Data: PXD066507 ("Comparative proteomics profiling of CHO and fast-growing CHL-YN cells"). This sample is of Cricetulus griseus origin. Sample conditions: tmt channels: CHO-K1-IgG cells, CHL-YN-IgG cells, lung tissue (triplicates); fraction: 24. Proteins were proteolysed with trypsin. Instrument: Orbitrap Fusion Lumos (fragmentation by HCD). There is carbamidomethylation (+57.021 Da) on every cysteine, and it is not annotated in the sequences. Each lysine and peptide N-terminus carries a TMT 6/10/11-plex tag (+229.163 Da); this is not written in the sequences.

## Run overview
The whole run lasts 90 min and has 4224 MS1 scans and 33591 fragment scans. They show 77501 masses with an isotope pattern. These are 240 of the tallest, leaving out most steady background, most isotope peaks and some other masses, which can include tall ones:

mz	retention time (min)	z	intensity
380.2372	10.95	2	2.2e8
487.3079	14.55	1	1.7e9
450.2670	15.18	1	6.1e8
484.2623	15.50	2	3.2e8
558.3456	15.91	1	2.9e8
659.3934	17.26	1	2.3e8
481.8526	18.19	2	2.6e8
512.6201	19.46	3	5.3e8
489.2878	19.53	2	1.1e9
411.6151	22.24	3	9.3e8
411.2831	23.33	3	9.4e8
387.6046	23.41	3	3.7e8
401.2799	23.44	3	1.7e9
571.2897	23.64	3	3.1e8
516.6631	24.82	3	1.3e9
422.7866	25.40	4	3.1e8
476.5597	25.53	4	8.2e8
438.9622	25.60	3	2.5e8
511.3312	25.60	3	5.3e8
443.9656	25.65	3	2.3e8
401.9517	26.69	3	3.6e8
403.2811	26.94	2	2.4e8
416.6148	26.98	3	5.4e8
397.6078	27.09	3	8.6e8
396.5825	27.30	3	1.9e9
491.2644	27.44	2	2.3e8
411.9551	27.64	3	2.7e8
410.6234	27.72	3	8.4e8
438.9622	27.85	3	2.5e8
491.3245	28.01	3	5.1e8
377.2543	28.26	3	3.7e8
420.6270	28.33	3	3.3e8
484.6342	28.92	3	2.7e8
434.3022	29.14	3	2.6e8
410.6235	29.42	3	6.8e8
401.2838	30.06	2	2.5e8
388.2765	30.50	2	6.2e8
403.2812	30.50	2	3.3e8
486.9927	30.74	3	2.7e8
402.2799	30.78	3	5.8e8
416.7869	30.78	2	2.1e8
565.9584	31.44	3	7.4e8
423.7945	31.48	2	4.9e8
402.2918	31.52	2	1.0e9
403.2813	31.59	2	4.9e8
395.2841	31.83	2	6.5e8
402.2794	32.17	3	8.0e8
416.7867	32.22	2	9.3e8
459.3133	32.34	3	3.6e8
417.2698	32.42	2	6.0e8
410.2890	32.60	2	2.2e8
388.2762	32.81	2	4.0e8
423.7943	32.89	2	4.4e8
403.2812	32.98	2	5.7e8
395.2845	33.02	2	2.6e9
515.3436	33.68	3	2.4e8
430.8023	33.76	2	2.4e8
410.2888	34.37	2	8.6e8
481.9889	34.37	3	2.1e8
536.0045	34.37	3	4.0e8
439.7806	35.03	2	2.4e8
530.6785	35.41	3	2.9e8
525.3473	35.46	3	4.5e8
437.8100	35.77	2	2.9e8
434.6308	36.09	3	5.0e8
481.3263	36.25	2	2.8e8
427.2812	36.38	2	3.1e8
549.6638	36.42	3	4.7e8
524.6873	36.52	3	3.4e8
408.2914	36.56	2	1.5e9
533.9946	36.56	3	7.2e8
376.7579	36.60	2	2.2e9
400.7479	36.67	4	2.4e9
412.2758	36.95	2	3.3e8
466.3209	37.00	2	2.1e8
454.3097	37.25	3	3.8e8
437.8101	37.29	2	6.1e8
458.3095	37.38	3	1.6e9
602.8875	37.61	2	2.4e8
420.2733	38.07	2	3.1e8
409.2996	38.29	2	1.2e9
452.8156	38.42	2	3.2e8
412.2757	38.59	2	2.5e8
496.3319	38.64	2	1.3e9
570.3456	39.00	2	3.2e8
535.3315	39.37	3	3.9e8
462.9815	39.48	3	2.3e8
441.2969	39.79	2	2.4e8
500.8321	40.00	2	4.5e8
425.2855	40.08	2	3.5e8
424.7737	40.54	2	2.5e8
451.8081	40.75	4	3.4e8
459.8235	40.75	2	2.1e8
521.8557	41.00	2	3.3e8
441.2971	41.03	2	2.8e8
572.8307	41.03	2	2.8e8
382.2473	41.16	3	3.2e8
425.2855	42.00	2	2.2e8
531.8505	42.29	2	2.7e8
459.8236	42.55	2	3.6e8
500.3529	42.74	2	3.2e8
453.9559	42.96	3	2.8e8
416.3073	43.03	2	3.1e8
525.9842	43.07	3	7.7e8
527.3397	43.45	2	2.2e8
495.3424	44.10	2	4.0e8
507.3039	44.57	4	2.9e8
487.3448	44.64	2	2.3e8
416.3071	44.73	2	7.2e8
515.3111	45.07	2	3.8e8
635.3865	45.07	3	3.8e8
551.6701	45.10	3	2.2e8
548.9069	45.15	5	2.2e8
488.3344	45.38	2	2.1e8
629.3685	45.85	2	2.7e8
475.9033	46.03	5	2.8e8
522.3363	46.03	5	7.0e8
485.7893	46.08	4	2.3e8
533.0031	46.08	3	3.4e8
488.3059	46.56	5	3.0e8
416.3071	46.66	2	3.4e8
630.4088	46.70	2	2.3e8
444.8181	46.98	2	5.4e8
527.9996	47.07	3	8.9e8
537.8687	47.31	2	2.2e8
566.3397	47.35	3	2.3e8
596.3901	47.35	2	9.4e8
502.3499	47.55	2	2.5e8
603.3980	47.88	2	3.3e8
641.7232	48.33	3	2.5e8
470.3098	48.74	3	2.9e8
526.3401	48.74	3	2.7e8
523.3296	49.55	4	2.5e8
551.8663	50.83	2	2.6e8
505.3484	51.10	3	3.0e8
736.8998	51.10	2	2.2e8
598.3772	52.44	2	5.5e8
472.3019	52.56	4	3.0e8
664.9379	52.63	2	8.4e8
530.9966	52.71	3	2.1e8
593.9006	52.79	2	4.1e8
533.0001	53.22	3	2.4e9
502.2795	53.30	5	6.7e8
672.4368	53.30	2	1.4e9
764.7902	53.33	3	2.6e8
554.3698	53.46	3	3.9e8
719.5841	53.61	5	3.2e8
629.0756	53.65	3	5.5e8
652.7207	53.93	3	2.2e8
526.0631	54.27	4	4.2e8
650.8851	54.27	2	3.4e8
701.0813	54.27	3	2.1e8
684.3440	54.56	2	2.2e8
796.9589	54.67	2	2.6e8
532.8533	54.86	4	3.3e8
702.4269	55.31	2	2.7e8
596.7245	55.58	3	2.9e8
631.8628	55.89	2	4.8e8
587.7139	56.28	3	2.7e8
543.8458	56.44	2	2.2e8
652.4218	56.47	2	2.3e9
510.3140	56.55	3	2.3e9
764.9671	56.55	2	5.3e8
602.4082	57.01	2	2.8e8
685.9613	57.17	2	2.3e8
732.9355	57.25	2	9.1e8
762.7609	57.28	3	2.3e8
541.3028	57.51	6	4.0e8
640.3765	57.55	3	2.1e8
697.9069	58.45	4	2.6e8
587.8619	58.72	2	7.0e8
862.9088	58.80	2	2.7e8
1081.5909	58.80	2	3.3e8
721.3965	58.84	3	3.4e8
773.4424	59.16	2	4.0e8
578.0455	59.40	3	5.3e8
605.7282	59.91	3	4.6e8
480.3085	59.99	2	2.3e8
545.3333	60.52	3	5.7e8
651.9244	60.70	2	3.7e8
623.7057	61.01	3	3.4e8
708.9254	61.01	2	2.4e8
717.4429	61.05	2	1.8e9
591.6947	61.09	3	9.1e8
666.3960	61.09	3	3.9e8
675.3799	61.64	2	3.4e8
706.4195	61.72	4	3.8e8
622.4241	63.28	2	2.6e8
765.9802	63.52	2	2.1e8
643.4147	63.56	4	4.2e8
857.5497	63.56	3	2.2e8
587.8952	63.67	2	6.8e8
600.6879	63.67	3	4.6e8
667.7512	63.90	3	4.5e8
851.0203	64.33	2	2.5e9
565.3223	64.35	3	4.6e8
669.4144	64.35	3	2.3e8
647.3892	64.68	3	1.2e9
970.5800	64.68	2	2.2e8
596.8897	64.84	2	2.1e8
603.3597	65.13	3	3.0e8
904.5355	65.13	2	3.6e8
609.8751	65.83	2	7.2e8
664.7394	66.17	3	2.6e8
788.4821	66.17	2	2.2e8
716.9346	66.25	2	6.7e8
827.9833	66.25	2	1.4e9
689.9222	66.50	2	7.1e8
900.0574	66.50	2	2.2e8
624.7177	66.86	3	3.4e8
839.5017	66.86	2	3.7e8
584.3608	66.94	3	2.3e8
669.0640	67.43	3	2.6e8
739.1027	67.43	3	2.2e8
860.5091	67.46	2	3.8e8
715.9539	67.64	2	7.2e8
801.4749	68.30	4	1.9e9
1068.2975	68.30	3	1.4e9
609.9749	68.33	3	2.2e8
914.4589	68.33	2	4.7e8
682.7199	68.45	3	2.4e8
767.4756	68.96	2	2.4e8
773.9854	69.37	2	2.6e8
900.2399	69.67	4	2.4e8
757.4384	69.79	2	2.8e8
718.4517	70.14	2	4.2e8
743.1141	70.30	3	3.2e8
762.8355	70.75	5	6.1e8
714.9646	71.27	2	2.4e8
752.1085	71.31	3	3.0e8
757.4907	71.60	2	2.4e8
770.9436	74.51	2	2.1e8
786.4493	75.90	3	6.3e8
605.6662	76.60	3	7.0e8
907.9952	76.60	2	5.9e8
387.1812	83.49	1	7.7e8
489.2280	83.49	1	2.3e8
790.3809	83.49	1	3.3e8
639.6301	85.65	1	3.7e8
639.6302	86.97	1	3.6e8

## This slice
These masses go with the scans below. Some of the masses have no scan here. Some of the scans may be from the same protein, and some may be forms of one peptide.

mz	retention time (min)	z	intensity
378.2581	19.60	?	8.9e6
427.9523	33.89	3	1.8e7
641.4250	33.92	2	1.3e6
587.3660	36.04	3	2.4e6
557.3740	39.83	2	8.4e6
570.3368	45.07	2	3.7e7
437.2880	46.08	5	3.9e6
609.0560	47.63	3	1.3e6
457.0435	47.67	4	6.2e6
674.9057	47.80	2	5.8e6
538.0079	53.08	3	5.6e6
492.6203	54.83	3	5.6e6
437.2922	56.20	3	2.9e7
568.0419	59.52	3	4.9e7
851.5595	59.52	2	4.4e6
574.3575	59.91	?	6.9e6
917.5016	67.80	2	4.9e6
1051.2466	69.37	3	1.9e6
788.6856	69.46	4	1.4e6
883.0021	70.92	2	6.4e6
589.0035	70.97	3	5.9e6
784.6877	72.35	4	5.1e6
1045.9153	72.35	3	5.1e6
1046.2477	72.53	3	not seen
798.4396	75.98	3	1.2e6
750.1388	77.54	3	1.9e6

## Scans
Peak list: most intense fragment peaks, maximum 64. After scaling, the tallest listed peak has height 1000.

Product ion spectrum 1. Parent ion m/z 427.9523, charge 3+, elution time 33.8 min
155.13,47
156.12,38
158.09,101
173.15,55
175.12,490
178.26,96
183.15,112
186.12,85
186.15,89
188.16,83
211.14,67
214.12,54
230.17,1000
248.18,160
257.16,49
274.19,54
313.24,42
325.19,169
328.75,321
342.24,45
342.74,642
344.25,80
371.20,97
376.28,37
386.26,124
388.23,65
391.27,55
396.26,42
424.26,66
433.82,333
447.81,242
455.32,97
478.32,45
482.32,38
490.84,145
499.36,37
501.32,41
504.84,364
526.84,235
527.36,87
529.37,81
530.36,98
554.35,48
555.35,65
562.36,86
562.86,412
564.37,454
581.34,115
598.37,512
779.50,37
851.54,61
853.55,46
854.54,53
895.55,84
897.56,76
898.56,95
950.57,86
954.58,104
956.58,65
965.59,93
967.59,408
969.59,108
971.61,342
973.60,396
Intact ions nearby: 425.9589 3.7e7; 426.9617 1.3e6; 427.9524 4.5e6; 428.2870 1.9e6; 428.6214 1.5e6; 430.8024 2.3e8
Matches:
  PKPINVR (confidence 99%)
Protein: Radixin (H671_4g11399, A0A061I5M2)
Fragment assignments:
whole tag	230.17
b2^2	342.74
y5	598.37
y1	175.12
b5^2	504.84
b4^2	447.81
int. PIN	325.19
y5-NH3	581.34
y1-NH3	158.09
y3-NH3	371.20
int. PINV	424.26
y3	388.23
b3^2	391.27
y2	274.19
y2-NH3	257.16
y6^2	478.32
y4	501.32

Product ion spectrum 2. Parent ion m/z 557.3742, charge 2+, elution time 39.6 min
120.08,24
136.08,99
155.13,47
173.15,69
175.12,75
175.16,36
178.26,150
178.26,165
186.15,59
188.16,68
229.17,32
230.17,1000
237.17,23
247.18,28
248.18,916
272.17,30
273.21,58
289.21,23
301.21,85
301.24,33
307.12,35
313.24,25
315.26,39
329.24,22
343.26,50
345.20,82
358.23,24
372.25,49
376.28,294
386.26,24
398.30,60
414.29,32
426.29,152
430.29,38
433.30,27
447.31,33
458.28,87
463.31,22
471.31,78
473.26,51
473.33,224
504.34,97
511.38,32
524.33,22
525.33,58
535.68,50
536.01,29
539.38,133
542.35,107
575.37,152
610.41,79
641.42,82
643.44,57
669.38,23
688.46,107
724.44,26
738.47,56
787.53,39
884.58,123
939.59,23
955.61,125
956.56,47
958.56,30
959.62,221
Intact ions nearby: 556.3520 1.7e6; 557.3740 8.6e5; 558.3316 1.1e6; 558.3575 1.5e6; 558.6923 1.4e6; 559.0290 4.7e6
Matches:
  AAVAVPK (confidence 98%)
Protein: Peroxisomal multifunctional enzyme type 2 (H671_2g5588, A0A061IM51)
Fragment assignments:
whole tag	230.17
y1	376.28
y2	473.33
b4	542.35
b1	301.21
b5	641.42
b3	471.31
a1	273.21
y4	643.44
b6	738.47
b2	372.25

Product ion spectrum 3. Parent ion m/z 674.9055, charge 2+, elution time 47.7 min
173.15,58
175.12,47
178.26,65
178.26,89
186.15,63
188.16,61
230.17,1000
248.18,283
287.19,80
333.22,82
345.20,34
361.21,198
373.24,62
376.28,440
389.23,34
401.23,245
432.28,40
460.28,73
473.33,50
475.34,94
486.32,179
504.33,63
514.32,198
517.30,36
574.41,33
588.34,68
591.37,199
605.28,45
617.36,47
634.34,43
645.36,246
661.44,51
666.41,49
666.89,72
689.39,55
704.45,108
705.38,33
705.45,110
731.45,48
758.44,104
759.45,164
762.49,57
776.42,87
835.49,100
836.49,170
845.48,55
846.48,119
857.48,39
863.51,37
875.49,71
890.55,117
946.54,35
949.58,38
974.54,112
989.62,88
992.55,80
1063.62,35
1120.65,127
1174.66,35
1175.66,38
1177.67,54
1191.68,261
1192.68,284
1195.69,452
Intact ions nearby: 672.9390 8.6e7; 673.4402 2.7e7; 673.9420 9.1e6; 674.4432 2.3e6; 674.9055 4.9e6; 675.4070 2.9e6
Matches:
  GNIMLSQK (confidence 99%)
Protein: Peroxisomal multifunctional enzyme type 2 (H671_2g5588, A0A061IM51)
Fragment assignments:
whole tag	230.17
y1	376.28
b4	645.36
b2	401.23
y3	591.37
b3	514.32
a3	486.32
y4	704.45
b5	758.44
y5	835.49
b1	287.19
y2	504.33
a2	373.24
b6	845.48
a4	617.36

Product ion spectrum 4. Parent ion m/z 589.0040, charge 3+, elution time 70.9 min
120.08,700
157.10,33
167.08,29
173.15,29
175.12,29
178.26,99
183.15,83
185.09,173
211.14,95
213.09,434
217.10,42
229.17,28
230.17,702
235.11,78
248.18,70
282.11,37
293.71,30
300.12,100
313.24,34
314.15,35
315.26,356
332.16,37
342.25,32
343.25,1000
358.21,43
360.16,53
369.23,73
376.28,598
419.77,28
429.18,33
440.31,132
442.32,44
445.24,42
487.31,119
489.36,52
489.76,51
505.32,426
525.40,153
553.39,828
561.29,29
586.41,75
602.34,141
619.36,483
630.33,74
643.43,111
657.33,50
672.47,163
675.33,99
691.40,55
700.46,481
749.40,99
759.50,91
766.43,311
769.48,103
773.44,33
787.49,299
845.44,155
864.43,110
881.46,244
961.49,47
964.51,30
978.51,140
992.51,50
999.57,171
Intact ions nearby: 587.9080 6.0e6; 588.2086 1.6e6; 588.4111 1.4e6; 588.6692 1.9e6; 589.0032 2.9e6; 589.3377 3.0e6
Matches:
  IPLFSPDFNEK (confidence 99%)
Protein: Zinc phosphodiesterase ELAC protein 2 (Elac2, A0A9J7GFK2)
Fragment assignments:
b1	343.25
b3	553.39
whole tag	230.17
imm F	120.08
y1	376.28
y3	619.36
b4	700.46
int. PD	213.09
y2	505.32
a1	315.26
y4	766.43
b5	787.49
y5	881.46
int. SP	185.09
b7	999.57
a4	672.47
a3	525.40
y3-NH3	602.34
y6	978.51
b2	440.31
y2-H2O	487.31
y5-NH3	864.43
b5-H2O	769.48
int. SPD	300.12
y4-NH3	749.40
int. PL	211.14
a5	759.50
int. PL-CO	183.15
int. FS	235.11
int. PDF	360.16
y6^2	489.76
int. PLFSPD	657.33
y6-NH3	961.49
int. PLF	358.21
int. PLFS	445.24
int. FS-H2O	217.10
int. FSP	332.16
int. SPD-H2O	282.11
int. FSP-H2O	314.15
int. SP-CO	157.10
int. SP-H2O	167.08

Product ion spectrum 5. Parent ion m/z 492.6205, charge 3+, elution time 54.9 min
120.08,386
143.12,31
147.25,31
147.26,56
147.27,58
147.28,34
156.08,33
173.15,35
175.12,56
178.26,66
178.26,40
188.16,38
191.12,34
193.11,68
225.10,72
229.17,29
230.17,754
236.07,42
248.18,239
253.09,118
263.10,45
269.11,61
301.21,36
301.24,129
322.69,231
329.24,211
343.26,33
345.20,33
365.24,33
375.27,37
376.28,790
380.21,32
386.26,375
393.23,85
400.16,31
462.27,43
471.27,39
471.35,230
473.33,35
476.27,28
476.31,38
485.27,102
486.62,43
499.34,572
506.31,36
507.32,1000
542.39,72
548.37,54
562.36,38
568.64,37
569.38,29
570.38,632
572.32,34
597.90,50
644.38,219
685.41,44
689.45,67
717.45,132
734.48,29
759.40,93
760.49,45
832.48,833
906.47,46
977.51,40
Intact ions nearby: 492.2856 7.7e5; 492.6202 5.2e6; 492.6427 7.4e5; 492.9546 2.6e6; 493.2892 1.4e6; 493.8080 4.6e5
Matches:
  VGIAFDHMK (confidence 99%)
Protein: Zinc phosphodiesterase ELAC protein 2 (Elac2, A0A9J7GFK2)
Fragment assignments:
y2	507.32
b6	832.48
y1	376.28
whole tag	230.17
b4	570.38
b3	499.34
imm F	120.08
b2	386.26
y3^2	322.69
a3	471.35
y3	644.38
b1	329.24
b5	717.45
a1	301.24
int. DH	253.09
b7^2	485.27
y4	759.40
a4	542.39
int. DH-CO	225.10
a5	689.45
int. HM	269.11
y5	906.47
int. FD	263.10
parent-H2O^3	486.62
y6	977.51
y4^2	380.21
int. FDH	400.16
b7-H2O^2	476.27

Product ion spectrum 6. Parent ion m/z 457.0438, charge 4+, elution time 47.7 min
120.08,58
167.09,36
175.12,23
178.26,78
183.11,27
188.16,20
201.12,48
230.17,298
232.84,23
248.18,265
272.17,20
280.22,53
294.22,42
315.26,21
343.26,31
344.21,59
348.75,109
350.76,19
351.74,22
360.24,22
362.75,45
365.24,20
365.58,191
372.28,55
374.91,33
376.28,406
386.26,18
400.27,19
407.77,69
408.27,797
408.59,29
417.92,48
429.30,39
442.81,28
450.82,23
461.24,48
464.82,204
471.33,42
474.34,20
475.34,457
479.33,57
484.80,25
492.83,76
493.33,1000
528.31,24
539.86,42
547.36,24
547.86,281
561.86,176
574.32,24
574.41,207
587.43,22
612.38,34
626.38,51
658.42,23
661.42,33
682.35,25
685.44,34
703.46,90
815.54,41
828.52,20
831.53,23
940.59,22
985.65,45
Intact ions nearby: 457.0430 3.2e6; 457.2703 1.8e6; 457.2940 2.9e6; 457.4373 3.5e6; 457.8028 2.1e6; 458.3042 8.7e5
Matches:
  LKDIGHEVVK (confidence 99%)
Protein: Peroxisomal multifunctional enzyme type 2 (H671_2g5588, A0A061IM51)
Fragment assignments:
b5^2	493.33
b3^2	408.27
y2	475.34
y1	376.28
whole tag	230.17
y3	574.41
b4^2	464.82
b6^2	561.86
y4	703.46
b7^2	626.38
b7^3	417.92
b5	985.65
b3	815.54
y4-H2O	685.44
b6^3	374.91
b1	343.26
a1	315.26
b2^2	350.76

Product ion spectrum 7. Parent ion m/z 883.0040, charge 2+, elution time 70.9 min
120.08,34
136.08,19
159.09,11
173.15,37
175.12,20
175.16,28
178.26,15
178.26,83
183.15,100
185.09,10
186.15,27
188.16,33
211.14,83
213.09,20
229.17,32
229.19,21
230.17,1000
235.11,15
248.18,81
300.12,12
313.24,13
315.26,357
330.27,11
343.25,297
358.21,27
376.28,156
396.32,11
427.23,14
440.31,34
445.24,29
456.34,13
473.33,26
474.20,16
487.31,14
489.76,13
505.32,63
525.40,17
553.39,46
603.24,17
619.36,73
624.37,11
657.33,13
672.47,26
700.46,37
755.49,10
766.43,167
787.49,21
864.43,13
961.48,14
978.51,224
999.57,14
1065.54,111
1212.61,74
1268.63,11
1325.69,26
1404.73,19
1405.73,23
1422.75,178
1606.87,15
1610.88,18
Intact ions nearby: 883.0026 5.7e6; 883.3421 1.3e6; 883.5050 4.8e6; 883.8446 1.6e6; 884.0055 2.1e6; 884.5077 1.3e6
Same neutral mass as scan 4, at another charge and at about the same time. Shared peaks include that scan's b5, b7, y1, y2, y3, y4, y6 and y6^2.
Matches:
  IPLFSPDFNEK (confidence 99%)
Protein: Zinc phosphodiesterase ELAC protein 2 (Elac2, A0A9J7GFK2)
Fragment assignments:
whole tag	230.17
a1	315.26
b1	343.25
y6	978.51
y10	1422.75
y4	766.43
y1	376.28
y7	1065.54
int. PL-CO	183.15
int. PL	211.14
y8	1212.61
y3	619.36
y2	505.32
b3	553.39
b4	700.46
imm F	120.08
b2	440.31
int. PLFS	445.24
int. PLF	358.21
y9	1325.69
a4	672.47
y10-NH3	1405.73
b5	787.49
int. PD	213.09
y10-H2O	1404.73
a3	525.40
int. PDFNE	603.24
int. PDFN	474.20
int. FS	235.11
y2-H2O	487.31
b7	999.57
y6-NH3	961.48
y5-NH3	864.43
int. PLFSPD	657.33
y6^2	489.76
int. SPD	300.12
int. SP	185.09

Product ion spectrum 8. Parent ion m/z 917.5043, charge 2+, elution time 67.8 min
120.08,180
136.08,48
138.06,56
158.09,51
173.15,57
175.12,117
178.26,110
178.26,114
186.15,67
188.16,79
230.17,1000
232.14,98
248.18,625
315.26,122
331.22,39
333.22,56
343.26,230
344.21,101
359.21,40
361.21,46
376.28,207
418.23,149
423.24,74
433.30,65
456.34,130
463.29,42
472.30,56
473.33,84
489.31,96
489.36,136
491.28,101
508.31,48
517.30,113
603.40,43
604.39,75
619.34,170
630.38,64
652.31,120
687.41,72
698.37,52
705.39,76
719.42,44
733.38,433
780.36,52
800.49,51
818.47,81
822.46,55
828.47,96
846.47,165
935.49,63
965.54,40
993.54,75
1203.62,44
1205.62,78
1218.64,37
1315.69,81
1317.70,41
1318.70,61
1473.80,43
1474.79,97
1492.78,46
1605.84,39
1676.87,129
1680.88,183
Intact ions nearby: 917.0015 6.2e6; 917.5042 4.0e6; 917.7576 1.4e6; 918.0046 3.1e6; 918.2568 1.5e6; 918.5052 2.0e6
Matches:
  MGVLGLCNTLAIEGR isolated at M+1 (confidence 90%)
Protein: Peroxisomal multifunctional enzyme type 2 (H671_2g5588, A0A061IM51)
Fragment assignments:
whole tag	230.17
b2	418.23
y1	175.12
b3	517.30
y2	232.14
a3	489.31
b5	687.41
b4	630.38
a1	333.22
b6	800.49
y1-NH3	158.09
b1	361.21
y11	1203.62

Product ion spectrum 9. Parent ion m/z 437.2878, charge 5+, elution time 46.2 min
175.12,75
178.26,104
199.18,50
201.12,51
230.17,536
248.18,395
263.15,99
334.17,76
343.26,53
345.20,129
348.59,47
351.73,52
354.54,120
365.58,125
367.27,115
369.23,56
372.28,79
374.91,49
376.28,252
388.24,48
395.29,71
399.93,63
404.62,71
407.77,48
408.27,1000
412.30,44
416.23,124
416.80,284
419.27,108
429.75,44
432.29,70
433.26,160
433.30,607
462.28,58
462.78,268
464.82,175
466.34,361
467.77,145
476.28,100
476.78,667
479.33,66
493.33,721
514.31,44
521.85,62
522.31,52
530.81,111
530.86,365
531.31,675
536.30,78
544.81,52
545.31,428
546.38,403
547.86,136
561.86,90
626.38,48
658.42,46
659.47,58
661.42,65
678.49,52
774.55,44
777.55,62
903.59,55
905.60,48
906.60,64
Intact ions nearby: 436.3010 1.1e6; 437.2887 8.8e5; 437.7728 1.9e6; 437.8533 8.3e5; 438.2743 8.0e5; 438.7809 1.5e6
Against scan 6, this peptide measures about 357.26 Da heavier. Recurring here: that scan's b1, b3^2, b4^2, b5^2, b6^2, b6^3, b7^2 and y1.
Matches:
  LKDIGHEVVKK (confidence 99%)
Protein: Peroxisomal multifunctional enzyme type 2 (H671_2g5588, A0A061IM51)
Fragment assignments:
b3^2	408.27
b5^2	493.33
whole tag	230.17
y5^2	530.86
y4^2	466.34
y3^2	416.80
y1	376.28
b4^2	464.82
y2^2	367.27
b6^2	561.86
y6^3	399.93
y5-H2O^2	521.85
b1	343.26
b6^3	374.91
b7^2	626.38

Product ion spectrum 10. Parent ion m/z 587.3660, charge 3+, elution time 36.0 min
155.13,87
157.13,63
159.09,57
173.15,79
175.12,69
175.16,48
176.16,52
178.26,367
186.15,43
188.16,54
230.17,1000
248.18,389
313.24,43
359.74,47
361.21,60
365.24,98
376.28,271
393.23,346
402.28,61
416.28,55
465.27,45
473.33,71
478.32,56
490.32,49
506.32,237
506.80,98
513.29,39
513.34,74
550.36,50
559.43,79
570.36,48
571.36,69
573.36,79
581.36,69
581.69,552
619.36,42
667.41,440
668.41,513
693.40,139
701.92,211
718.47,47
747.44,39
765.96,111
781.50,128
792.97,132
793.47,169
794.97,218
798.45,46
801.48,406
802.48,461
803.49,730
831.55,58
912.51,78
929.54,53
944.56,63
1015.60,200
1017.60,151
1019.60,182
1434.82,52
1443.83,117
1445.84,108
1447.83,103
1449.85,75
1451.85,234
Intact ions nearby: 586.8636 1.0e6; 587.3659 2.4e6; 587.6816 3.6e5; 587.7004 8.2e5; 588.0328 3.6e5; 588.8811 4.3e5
Matches:
  MKLPGRENK (confidence 99%)
Protein: 60S ribosomal protein L18 isoform X2 (Rpl18, A0A9J7JUB5)
Fragment assignments:
whole tag	230.17
parent-NH3^3	581.69
y1	376.28
y6-NH3	912.51
parent-H2O^3	581.36
b6^2	571.36
b1	361.21
b3	831.55
b3^2	416.28
y6	929.54
y2	490.32
b2	718.47
b2^2	359.74
y6^2	465.27
y3	619.36

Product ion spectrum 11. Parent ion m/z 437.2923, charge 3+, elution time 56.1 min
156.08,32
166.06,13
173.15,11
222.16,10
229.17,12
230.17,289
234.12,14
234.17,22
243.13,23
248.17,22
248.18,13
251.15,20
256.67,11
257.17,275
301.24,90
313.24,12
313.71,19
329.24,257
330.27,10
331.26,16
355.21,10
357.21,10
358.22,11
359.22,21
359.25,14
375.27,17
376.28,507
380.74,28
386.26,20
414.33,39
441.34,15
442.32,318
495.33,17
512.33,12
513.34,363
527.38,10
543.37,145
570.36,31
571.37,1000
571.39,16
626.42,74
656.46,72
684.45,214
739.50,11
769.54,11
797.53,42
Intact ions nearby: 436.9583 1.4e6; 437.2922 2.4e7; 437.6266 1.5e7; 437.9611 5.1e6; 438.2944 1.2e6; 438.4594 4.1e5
Matches:
  VIEILHK (confidence 99%)
Protein: Peroxisomal multifunctional enzyme type 2 (H671_2g5588, A0A061IM51)
Fragment assignments:
b3	571.37
y1	376.28
y2	513.34
b2	442.32
whole tag	230.17
y2^2	257.17
b1	329.24
b4	684.45
a3	543.37
a1	301.24
y3	626.42
a4	656.46
b5	797.53
a2	414.33
int. IE	243.13
int. LH	251.15
y3^2	313.71
y2-H2O	495.33
y1-NH3	359.25
a5	769.54
y4	739.50

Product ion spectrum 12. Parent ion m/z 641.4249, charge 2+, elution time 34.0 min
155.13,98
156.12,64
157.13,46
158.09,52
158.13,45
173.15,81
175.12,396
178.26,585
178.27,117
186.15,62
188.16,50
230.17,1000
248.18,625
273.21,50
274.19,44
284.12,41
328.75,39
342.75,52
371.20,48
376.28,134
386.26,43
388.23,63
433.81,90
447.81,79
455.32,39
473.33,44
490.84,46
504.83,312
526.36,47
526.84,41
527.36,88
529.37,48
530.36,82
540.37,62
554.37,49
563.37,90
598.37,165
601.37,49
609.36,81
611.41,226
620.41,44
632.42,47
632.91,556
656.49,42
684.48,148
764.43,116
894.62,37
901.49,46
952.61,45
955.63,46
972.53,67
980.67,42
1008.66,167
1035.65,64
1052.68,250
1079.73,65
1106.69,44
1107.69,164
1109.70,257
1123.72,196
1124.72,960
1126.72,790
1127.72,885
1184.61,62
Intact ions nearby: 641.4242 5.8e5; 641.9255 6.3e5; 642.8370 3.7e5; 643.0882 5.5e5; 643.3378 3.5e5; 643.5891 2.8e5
Same neutral mass as scan 1, at another charge and at about the same time. The peaks in common include scan 1's b4^2, b5^2, y1, y2, y3 and y5.
Matches:
  PKPINVR (confidence 95%)
Protein: Radixin (H671_4g11399, A0A061I5M2)
Fragment assignments:
whole tag	230.17
parent-NH3^2	632.91
y1	175.12
b5^2	504.83
b5	1008.66
y5	598.37
b2	684.48
b4^2	447.81
y3	388.23
y1-NH3	158.09
b6^2	554.37
y3-NH3	371.20
parent-H2O^2	632.42
y6	955.63
y2	274.19
a2	656.49
a5	980.67
b4	894.62

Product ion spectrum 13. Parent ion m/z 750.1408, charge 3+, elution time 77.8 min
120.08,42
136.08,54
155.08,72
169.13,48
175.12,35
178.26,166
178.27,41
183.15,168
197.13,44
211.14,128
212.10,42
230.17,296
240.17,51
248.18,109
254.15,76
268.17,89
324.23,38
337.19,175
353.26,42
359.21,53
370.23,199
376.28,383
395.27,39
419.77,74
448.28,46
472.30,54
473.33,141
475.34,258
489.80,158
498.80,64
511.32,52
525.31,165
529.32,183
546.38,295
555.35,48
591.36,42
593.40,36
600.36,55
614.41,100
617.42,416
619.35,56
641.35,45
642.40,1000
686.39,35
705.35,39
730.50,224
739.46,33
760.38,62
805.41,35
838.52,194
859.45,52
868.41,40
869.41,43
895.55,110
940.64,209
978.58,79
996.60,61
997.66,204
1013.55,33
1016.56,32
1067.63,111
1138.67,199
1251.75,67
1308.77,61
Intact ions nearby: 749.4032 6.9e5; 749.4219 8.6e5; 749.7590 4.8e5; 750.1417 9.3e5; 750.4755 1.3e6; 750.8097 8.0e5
Matches:
  ELGLPVGTAAIGPIIAAVK (confidence 99%)
Protein: Zinc phosphodiesterase ELAC protein 2 (Elac2, A0A9J7GFK2)
Fragment assignments:
b4	642.40
y4	617.42
y1	376.28
whole tag	230.17
y3	546.38
y2	475.34
y5	730.50
y7	940.64
y8	997.66
b10	1138.67
b6	838.52
b3	529.32
int. LP-CO	183.15
int. LP	211.14
b9	1067.63
b7	895.55
a4	614.41
int. GLP	268.17
b8-H2O	978.58
int. PVG	254.15
int. GP	155.08
b11	1251.75
b12	1308.77
b8	996.60
b2	472.30
b1	359.21
int. PV-CO	169.13
int. PV	197.13
int. PIIA	395.27
int. PII	324.23
b5	739.46

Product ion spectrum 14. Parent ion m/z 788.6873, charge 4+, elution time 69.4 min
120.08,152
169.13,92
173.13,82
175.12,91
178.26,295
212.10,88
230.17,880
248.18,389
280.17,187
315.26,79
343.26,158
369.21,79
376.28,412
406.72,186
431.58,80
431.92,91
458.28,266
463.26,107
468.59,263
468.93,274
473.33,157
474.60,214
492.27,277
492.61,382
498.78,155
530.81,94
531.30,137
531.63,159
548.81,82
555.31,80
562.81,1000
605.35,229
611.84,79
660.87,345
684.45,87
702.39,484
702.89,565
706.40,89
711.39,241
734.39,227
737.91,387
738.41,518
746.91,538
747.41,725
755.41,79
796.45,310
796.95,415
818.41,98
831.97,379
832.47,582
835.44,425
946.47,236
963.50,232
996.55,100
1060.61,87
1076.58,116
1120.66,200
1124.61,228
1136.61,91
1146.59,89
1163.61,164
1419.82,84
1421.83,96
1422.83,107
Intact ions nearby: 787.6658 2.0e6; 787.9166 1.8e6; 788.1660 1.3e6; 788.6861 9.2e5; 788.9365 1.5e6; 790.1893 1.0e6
Matches:
  M[+15.9949]QLHGIAQPVTAVALAAASLQTEKDN (confidence 99%)
Protein: GA-binding protein alpha chain (I79_011929, G3HMG5)
Fragment assignments:
b8^2	562.81
whole tag	230.17
b12^2 13C	747.41
b14^2 13C	832.47
b11-H2O^2 13C	702.89
b12^2	746.91
b12-H2O^2 13C	738.41
b11-H2O^2	702.39
y5	835.44
b13^2 13C	796.95
b12-H2O^2	737.91
b14^2	831.97
b10^2	660.87
b13^2	796.45
b11^2	711.39
y6-NH3	946.47
y6	963.50
y3	605.35
b8	1124.61
y4	734.39
b5^2	406.72
y8	1163.61
b7^2	498.78
y7	1076.58
b6^2	463.26
b7	996.55
y5-NH3	818.41
y8-NH3	1146.59
b8-CH4SO	1060.61
int. PVTA	369.21
b4	755.41

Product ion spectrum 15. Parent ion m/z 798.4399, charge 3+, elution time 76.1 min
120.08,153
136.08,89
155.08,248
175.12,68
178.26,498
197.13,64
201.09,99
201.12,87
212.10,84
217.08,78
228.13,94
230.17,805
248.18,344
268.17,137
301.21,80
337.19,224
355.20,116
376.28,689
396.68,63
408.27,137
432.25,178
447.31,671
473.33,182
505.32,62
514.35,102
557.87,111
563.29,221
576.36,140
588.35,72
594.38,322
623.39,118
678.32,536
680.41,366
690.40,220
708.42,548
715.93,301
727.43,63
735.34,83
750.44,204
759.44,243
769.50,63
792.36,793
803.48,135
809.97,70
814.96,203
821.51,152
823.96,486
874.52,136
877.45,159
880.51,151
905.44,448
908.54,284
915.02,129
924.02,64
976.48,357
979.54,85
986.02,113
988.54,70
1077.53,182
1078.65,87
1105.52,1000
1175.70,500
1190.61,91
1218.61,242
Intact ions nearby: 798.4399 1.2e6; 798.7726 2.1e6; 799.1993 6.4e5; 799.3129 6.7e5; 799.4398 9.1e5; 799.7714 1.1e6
Matches:
  AMMN[+0.9840]GGLAEIPGLSINFAK (confidence 99%)
Protein: Peroxisomal multifunctional enzyme type 2 (H671_2g5588, A0A061IM51)
Fragment assignments:
b9	1105.52
whole tag	230.17
b6	792.36
y1	376.28
y2	447.31
y4	708.42
b4	678.32
y9	1175.70
b7	905.44
b8	976.48
y3	594.38
y6	908.54
int. PG	155.08
b10	1218.61
b3	563.29
a9	1077.53
b2	432.25
a7	877.45
imm F	120.08
y5	821.51
int. IPG	268.17
int. PGLS	355.20
int. AE	201.09
int. IN	228.13
a10	1190.61
int. LS	201.12
y8	1078.65
b5	735.34
b1	301.21
y9^2	588.35

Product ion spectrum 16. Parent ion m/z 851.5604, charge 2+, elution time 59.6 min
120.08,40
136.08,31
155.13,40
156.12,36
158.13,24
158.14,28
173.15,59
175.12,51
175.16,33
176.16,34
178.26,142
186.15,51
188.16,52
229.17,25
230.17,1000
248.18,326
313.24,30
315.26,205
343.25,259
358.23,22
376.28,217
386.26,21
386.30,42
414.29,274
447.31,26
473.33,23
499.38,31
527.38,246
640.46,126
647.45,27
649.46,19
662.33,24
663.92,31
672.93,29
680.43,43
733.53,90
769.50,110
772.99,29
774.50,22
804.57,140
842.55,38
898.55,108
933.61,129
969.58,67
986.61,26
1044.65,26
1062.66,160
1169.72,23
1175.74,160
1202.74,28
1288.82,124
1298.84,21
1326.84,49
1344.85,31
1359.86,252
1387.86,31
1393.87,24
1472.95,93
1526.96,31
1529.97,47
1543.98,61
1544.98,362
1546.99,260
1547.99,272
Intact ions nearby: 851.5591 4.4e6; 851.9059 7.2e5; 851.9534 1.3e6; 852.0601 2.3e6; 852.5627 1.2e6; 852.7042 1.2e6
Matches:
  IALLEEAKK (confidence 99%)
Protein: Radixin (H671_4g11399, A0A061I5M2)
Fragment assignments:
whole tag	230.17
b2	414.29
b1	343.25
y8	1359.86
b3	527.38
y1	376.28
a1	315.26
y6	1175.74
y5	1062.66
y3	804.57
y4	933.61
b4	640.46
y7	1288.82
b5	769.50
b6	898.55
y2	733.53
b7	969.58
b8	1326.84
y8^2	680.43
a2	386.30
parent-H2O^2	842.55
a3	499.38
b8^2	663.92
y5-H2O	1044.65
a8	1298.84

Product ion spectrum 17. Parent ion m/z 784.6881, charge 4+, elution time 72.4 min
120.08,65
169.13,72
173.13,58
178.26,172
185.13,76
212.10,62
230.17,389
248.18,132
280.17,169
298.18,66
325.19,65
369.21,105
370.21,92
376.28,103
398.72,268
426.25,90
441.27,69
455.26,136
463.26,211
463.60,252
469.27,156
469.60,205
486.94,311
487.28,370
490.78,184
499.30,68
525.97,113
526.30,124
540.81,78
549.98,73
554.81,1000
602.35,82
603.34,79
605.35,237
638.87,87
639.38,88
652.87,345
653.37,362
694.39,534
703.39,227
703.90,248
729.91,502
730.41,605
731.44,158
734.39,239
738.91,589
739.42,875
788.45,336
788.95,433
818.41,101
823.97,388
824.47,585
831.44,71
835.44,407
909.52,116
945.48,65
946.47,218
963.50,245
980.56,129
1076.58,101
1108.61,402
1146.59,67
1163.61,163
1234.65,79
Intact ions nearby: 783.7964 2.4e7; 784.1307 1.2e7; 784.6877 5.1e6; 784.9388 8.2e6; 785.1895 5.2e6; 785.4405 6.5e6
Relative to scan 14, this peptide measures about 16.00 Da lighter. The peaks in common include scan 14's y3, y4, y5, y6, y7 and y8. Moved by the same mass, divided by the ion's charge: scan 14's b4 to 739.42, b5^2 to 398.72, b6^2 to 455.26, b7 to 980.56, b7^2 to 490.78.
Matches:
  MQLHGIAQPVTAVALAAASLQTEKDN (confidence 99%)
Protein: GA-binding protein alpha chain (I79_011929, G3HMG5)
Fragment assignments:
b8^2	554.81
b4	739.42
b12-H2O^2 13C	730.41
b12^2	738.91
b14^2 13C	824.47
b11-H2O^2	694.39
b12-H2O^2	729.91
b13^2 13C	788.95
y5	835.44
b8	1108.61
whole tag	230.17
b14^2	823.97
b10^2 13C	653.37
b10^2	652.87
b13^2	788.45
b5^2	398.72
b11^2 13C	703.90
y6	963.50
y4	734.39
y3	605.35
b11^2	703.39
y6-NH3	946.47
b7^2	490.78
int. PVT-H2O	280.17
y8	1163.61
b6^2	455.26
b7	980.56
b6	909.52
int. PVTA	369.21
y5-NH3	818.41
y7	1076.58
b4^2	370.21
b3	602.35
b9^2	603.34
y9	1234.65
int. IA	185.13
y8-NH3	1146.59
int. PVT	298.18
y6-H2O	945.48
int. QPV	325.19

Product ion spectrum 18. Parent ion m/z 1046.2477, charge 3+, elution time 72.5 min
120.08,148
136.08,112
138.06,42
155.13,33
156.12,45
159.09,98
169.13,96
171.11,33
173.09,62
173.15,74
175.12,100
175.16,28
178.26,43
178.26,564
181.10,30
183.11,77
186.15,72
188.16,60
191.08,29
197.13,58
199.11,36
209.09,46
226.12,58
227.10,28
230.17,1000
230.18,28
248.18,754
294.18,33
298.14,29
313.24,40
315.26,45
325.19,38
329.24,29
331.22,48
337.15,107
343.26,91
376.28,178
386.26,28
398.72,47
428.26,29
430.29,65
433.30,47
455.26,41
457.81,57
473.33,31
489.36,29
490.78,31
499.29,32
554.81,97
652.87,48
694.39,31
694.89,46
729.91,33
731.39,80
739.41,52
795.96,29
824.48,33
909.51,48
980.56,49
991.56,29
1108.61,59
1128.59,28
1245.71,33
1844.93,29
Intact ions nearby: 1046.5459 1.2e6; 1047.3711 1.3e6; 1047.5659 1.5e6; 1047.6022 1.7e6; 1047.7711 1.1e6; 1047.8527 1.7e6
Matches:
  MQLHGIAQPVTAVALAAASLQTEKDN isolated at M+1 (confidence 60%)
Protein: GA-binding protein alpha chain (I79_011929, G3HMG5), if the peptide is right
Fragment assignments:
whole tag	230.17
b8^2	554.81
b8	1108.61
b4	739.41
b7	980.56
b6	909.51
b10^2	652.87
b5^2	398.72
b11-H2O^2 13C	694.89
b6^2	455.26
b12-H2O^2	729.91
b7^2	490.78
b11-H2O^2	694.39

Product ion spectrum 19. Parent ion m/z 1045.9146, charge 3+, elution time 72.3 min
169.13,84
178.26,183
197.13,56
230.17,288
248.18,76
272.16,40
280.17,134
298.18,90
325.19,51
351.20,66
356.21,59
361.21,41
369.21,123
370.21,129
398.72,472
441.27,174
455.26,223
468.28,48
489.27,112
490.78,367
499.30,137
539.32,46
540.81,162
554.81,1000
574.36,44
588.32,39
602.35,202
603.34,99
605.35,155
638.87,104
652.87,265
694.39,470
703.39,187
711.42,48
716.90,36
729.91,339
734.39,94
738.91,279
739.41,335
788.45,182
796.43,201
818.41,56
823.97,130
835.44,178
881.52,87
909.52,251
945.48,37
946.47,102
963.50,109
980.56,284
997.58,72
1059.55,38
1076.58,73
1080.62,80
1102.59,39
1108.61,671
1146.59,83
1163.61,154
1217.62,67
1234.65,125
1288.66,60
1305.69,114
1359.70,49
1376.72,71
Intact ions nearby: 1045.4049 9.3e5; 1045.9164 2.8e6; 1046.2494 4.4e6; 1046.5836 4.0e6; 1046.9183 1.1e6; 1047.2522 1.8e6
The same neutral mass as scan 17, at another charge and at about the same time. Recurring here: that scan's b14^2, y3, y4, y5, y6, y7, y8 and y9.
Matches:
  MQLHGIAQPVTAVALAAASLQTEKDN (confidence 99%)
Protein: GA-binding protein alpha chain (I79_011929, G3HMG5)
Fragment assignments:
b8^2	554.81
b8	1108.61
b5^2	398.72
b11-H2O^2	694.39
b7^2	490.78
b12-H2O^2	729.91
b4	739.41
whole tag	230.17
b7	980.56
b12^2	738.91
b10^2	652.87
b6	909.52
b6^2	455.26
b3	602.35
b5	796.43
b11^2	703.39
b13^2	788.45
y5	835.44
y3	605.35
y8	1163.61
int. PVT-H2O	280.17
b14^2	823.97
b4^2	370.21
y9	1234.65
int. PVTA	369.21
y10	1305.69
b2	489.27
y6	963.50
y6-NH3	946.47
b9^2	603.34
y4	734.39
int. PVT	298.18
a6	881.52
int. PV-CO	169.13
y8-NH3	1146.59
a8	1080.62
y7	1076.58
y11	1376.72
y9-NH3	1217.62
y10-NH3	1288.66
y5-NH3	818.41
int. PV	197.13
int. QPV	325.19
y11-NH3	1359.70
int. PVTAV	468.28
a4	711.42
int. PVTAVA	539.32
a3	574.36
b1	361.21
int. VTA	272.16
y3-NH3	588.32
y7-NH3	1059.55
y6-H2O	945.48

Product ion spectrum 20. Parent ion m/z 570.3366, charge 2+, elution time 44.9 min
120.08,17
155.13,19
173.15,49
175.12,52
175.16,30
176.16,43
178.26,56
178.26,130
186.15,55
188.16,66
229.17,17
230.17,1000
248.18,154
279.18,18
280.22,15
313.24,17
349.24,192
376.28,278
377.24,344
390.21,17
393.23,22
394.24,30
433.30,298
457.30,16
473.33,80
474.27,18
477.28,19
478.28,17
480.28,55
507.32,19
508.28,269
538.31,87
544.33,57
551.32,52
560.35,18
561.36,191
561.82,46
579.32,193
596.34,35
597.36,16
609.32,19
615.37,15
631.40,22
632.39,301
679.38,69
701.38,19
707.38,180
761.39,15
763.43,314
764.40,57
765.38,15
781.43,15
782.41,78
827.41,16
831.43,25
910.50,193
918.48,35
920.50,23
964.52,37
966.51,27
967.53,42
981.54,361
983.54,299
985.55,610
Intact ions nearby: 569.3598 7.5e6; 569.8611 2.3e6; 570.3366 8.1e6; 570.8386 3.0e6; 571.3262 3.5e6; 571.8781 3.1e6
Matches: no reliable match

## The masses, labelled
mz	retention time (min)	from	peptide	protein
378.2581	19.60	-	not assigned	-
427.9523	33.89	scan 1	PKPINVR	Radixin (A0A061I5M2)
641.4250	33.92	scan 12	PKPINVR	Radixin (A0A061I5M2)
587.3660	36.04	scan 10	MKLPGRENK	Rpl18
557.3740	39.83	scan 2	AAVAVPK	Peroxisomal multifunctional enzyme type 2 (A0A061IM51)
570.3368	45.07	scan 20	not assigned	-
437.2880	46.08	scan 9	LKDIGHEVVKK	Peroxisomal multifunctional enzyme type 2 (A0A061IM51)
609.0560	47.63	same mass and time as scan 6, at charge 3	LKDIGHEVVK	Peroxisomal multifunctional enzyme type 2 (A0A061IM51)
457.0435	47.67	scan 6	LKDIGHEVVK	Peroxisomal multifunctional enzyme type 2 (A0A061IM51)
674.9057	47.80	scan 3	GNIMLSQK	Peroxisomal multifunctional enzyme type 2 (A0A061IM51)
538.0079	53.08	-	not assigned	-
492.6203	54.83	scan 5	VGIAFDHMK	Elac2
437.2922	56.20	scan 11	VIEILHK	Peroxisomal multifunctional enzyme type 2 (A0A061IM51)
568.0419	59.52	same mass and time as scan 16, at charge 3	IALLEEAKK	Radixin (A0A061I5M2)
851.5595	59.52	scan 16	IALLEEAKK	Radixin (A0A061I5M2)
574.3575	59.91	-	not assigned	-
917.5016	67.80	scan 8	MGVLGLCNTLAIEGR isolated at M+1	Peroxisomal multifunctional enzyme type 2 (A0A061IM51)
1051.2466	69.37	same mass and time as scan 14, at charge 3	M[+15.9949]QLHGIAQPVTAVALAAASLQTEKDN	GA-binding protein alpha chain (G3HMG5)
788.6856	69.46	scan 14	M[+15.9949]QLHGIAQPVTAVALAAASLQTEKDN	GA-binding protein alpha chain (G3HMG5)
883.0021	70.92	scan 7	IPLFSPDFNEK	Elac2
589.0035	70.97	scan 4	IPLFSPDFNEK	Elac2
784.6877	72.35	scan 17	MQLHGIAQPVTAVALAAASLQTEKDN	GA-binding protein alpha chain (G3HMG5)
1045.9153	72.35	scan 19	MQLHGIAQPVTAVALAAASLQTEKDN	GA-binding protein alpha chain (G3HMG5)
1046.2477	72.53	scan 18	MQLHGIAQPVTAVALAAASLQTEKDN isolated at M+1 (uncertain)	GA-binding protein alpha chain (G3HMG5), if the peptide is right
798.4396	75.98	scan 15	AMMN[+0.9840]GGLAEIPGLSINFAK	Peroxisomal multifunctional enzyme type 2 (A0A061IM51)
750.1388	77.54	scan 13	ELGLPVGTAAIGPIIAAVK	Elac2

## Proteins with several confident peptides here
- Scans 1, 12 and 16: 2 peptides of Radixin (H671_4g11399, A0A061I5M2). These scans cover residues 61-67 and 487-495 of its 642 residues.
- Scans 2, 3, 6, 8, 9, 11 and 15: 7 peptides of Peroxisomal multifunctional enzyme type 2 (H671_2g5588, A0A061IM51). These scans cover residues 169-183, 295-301, 384-402, 479-485, 674-684 and 757-764 of its 775 residues.
- Scans 4, 5, 7 and 13: 3 peptides of Zinc phosphodiesterase ELAC protein 2 (Elac2, A0A9J7GFK2). These scans cover residues 264-282 and 735-754 of its 854 residues.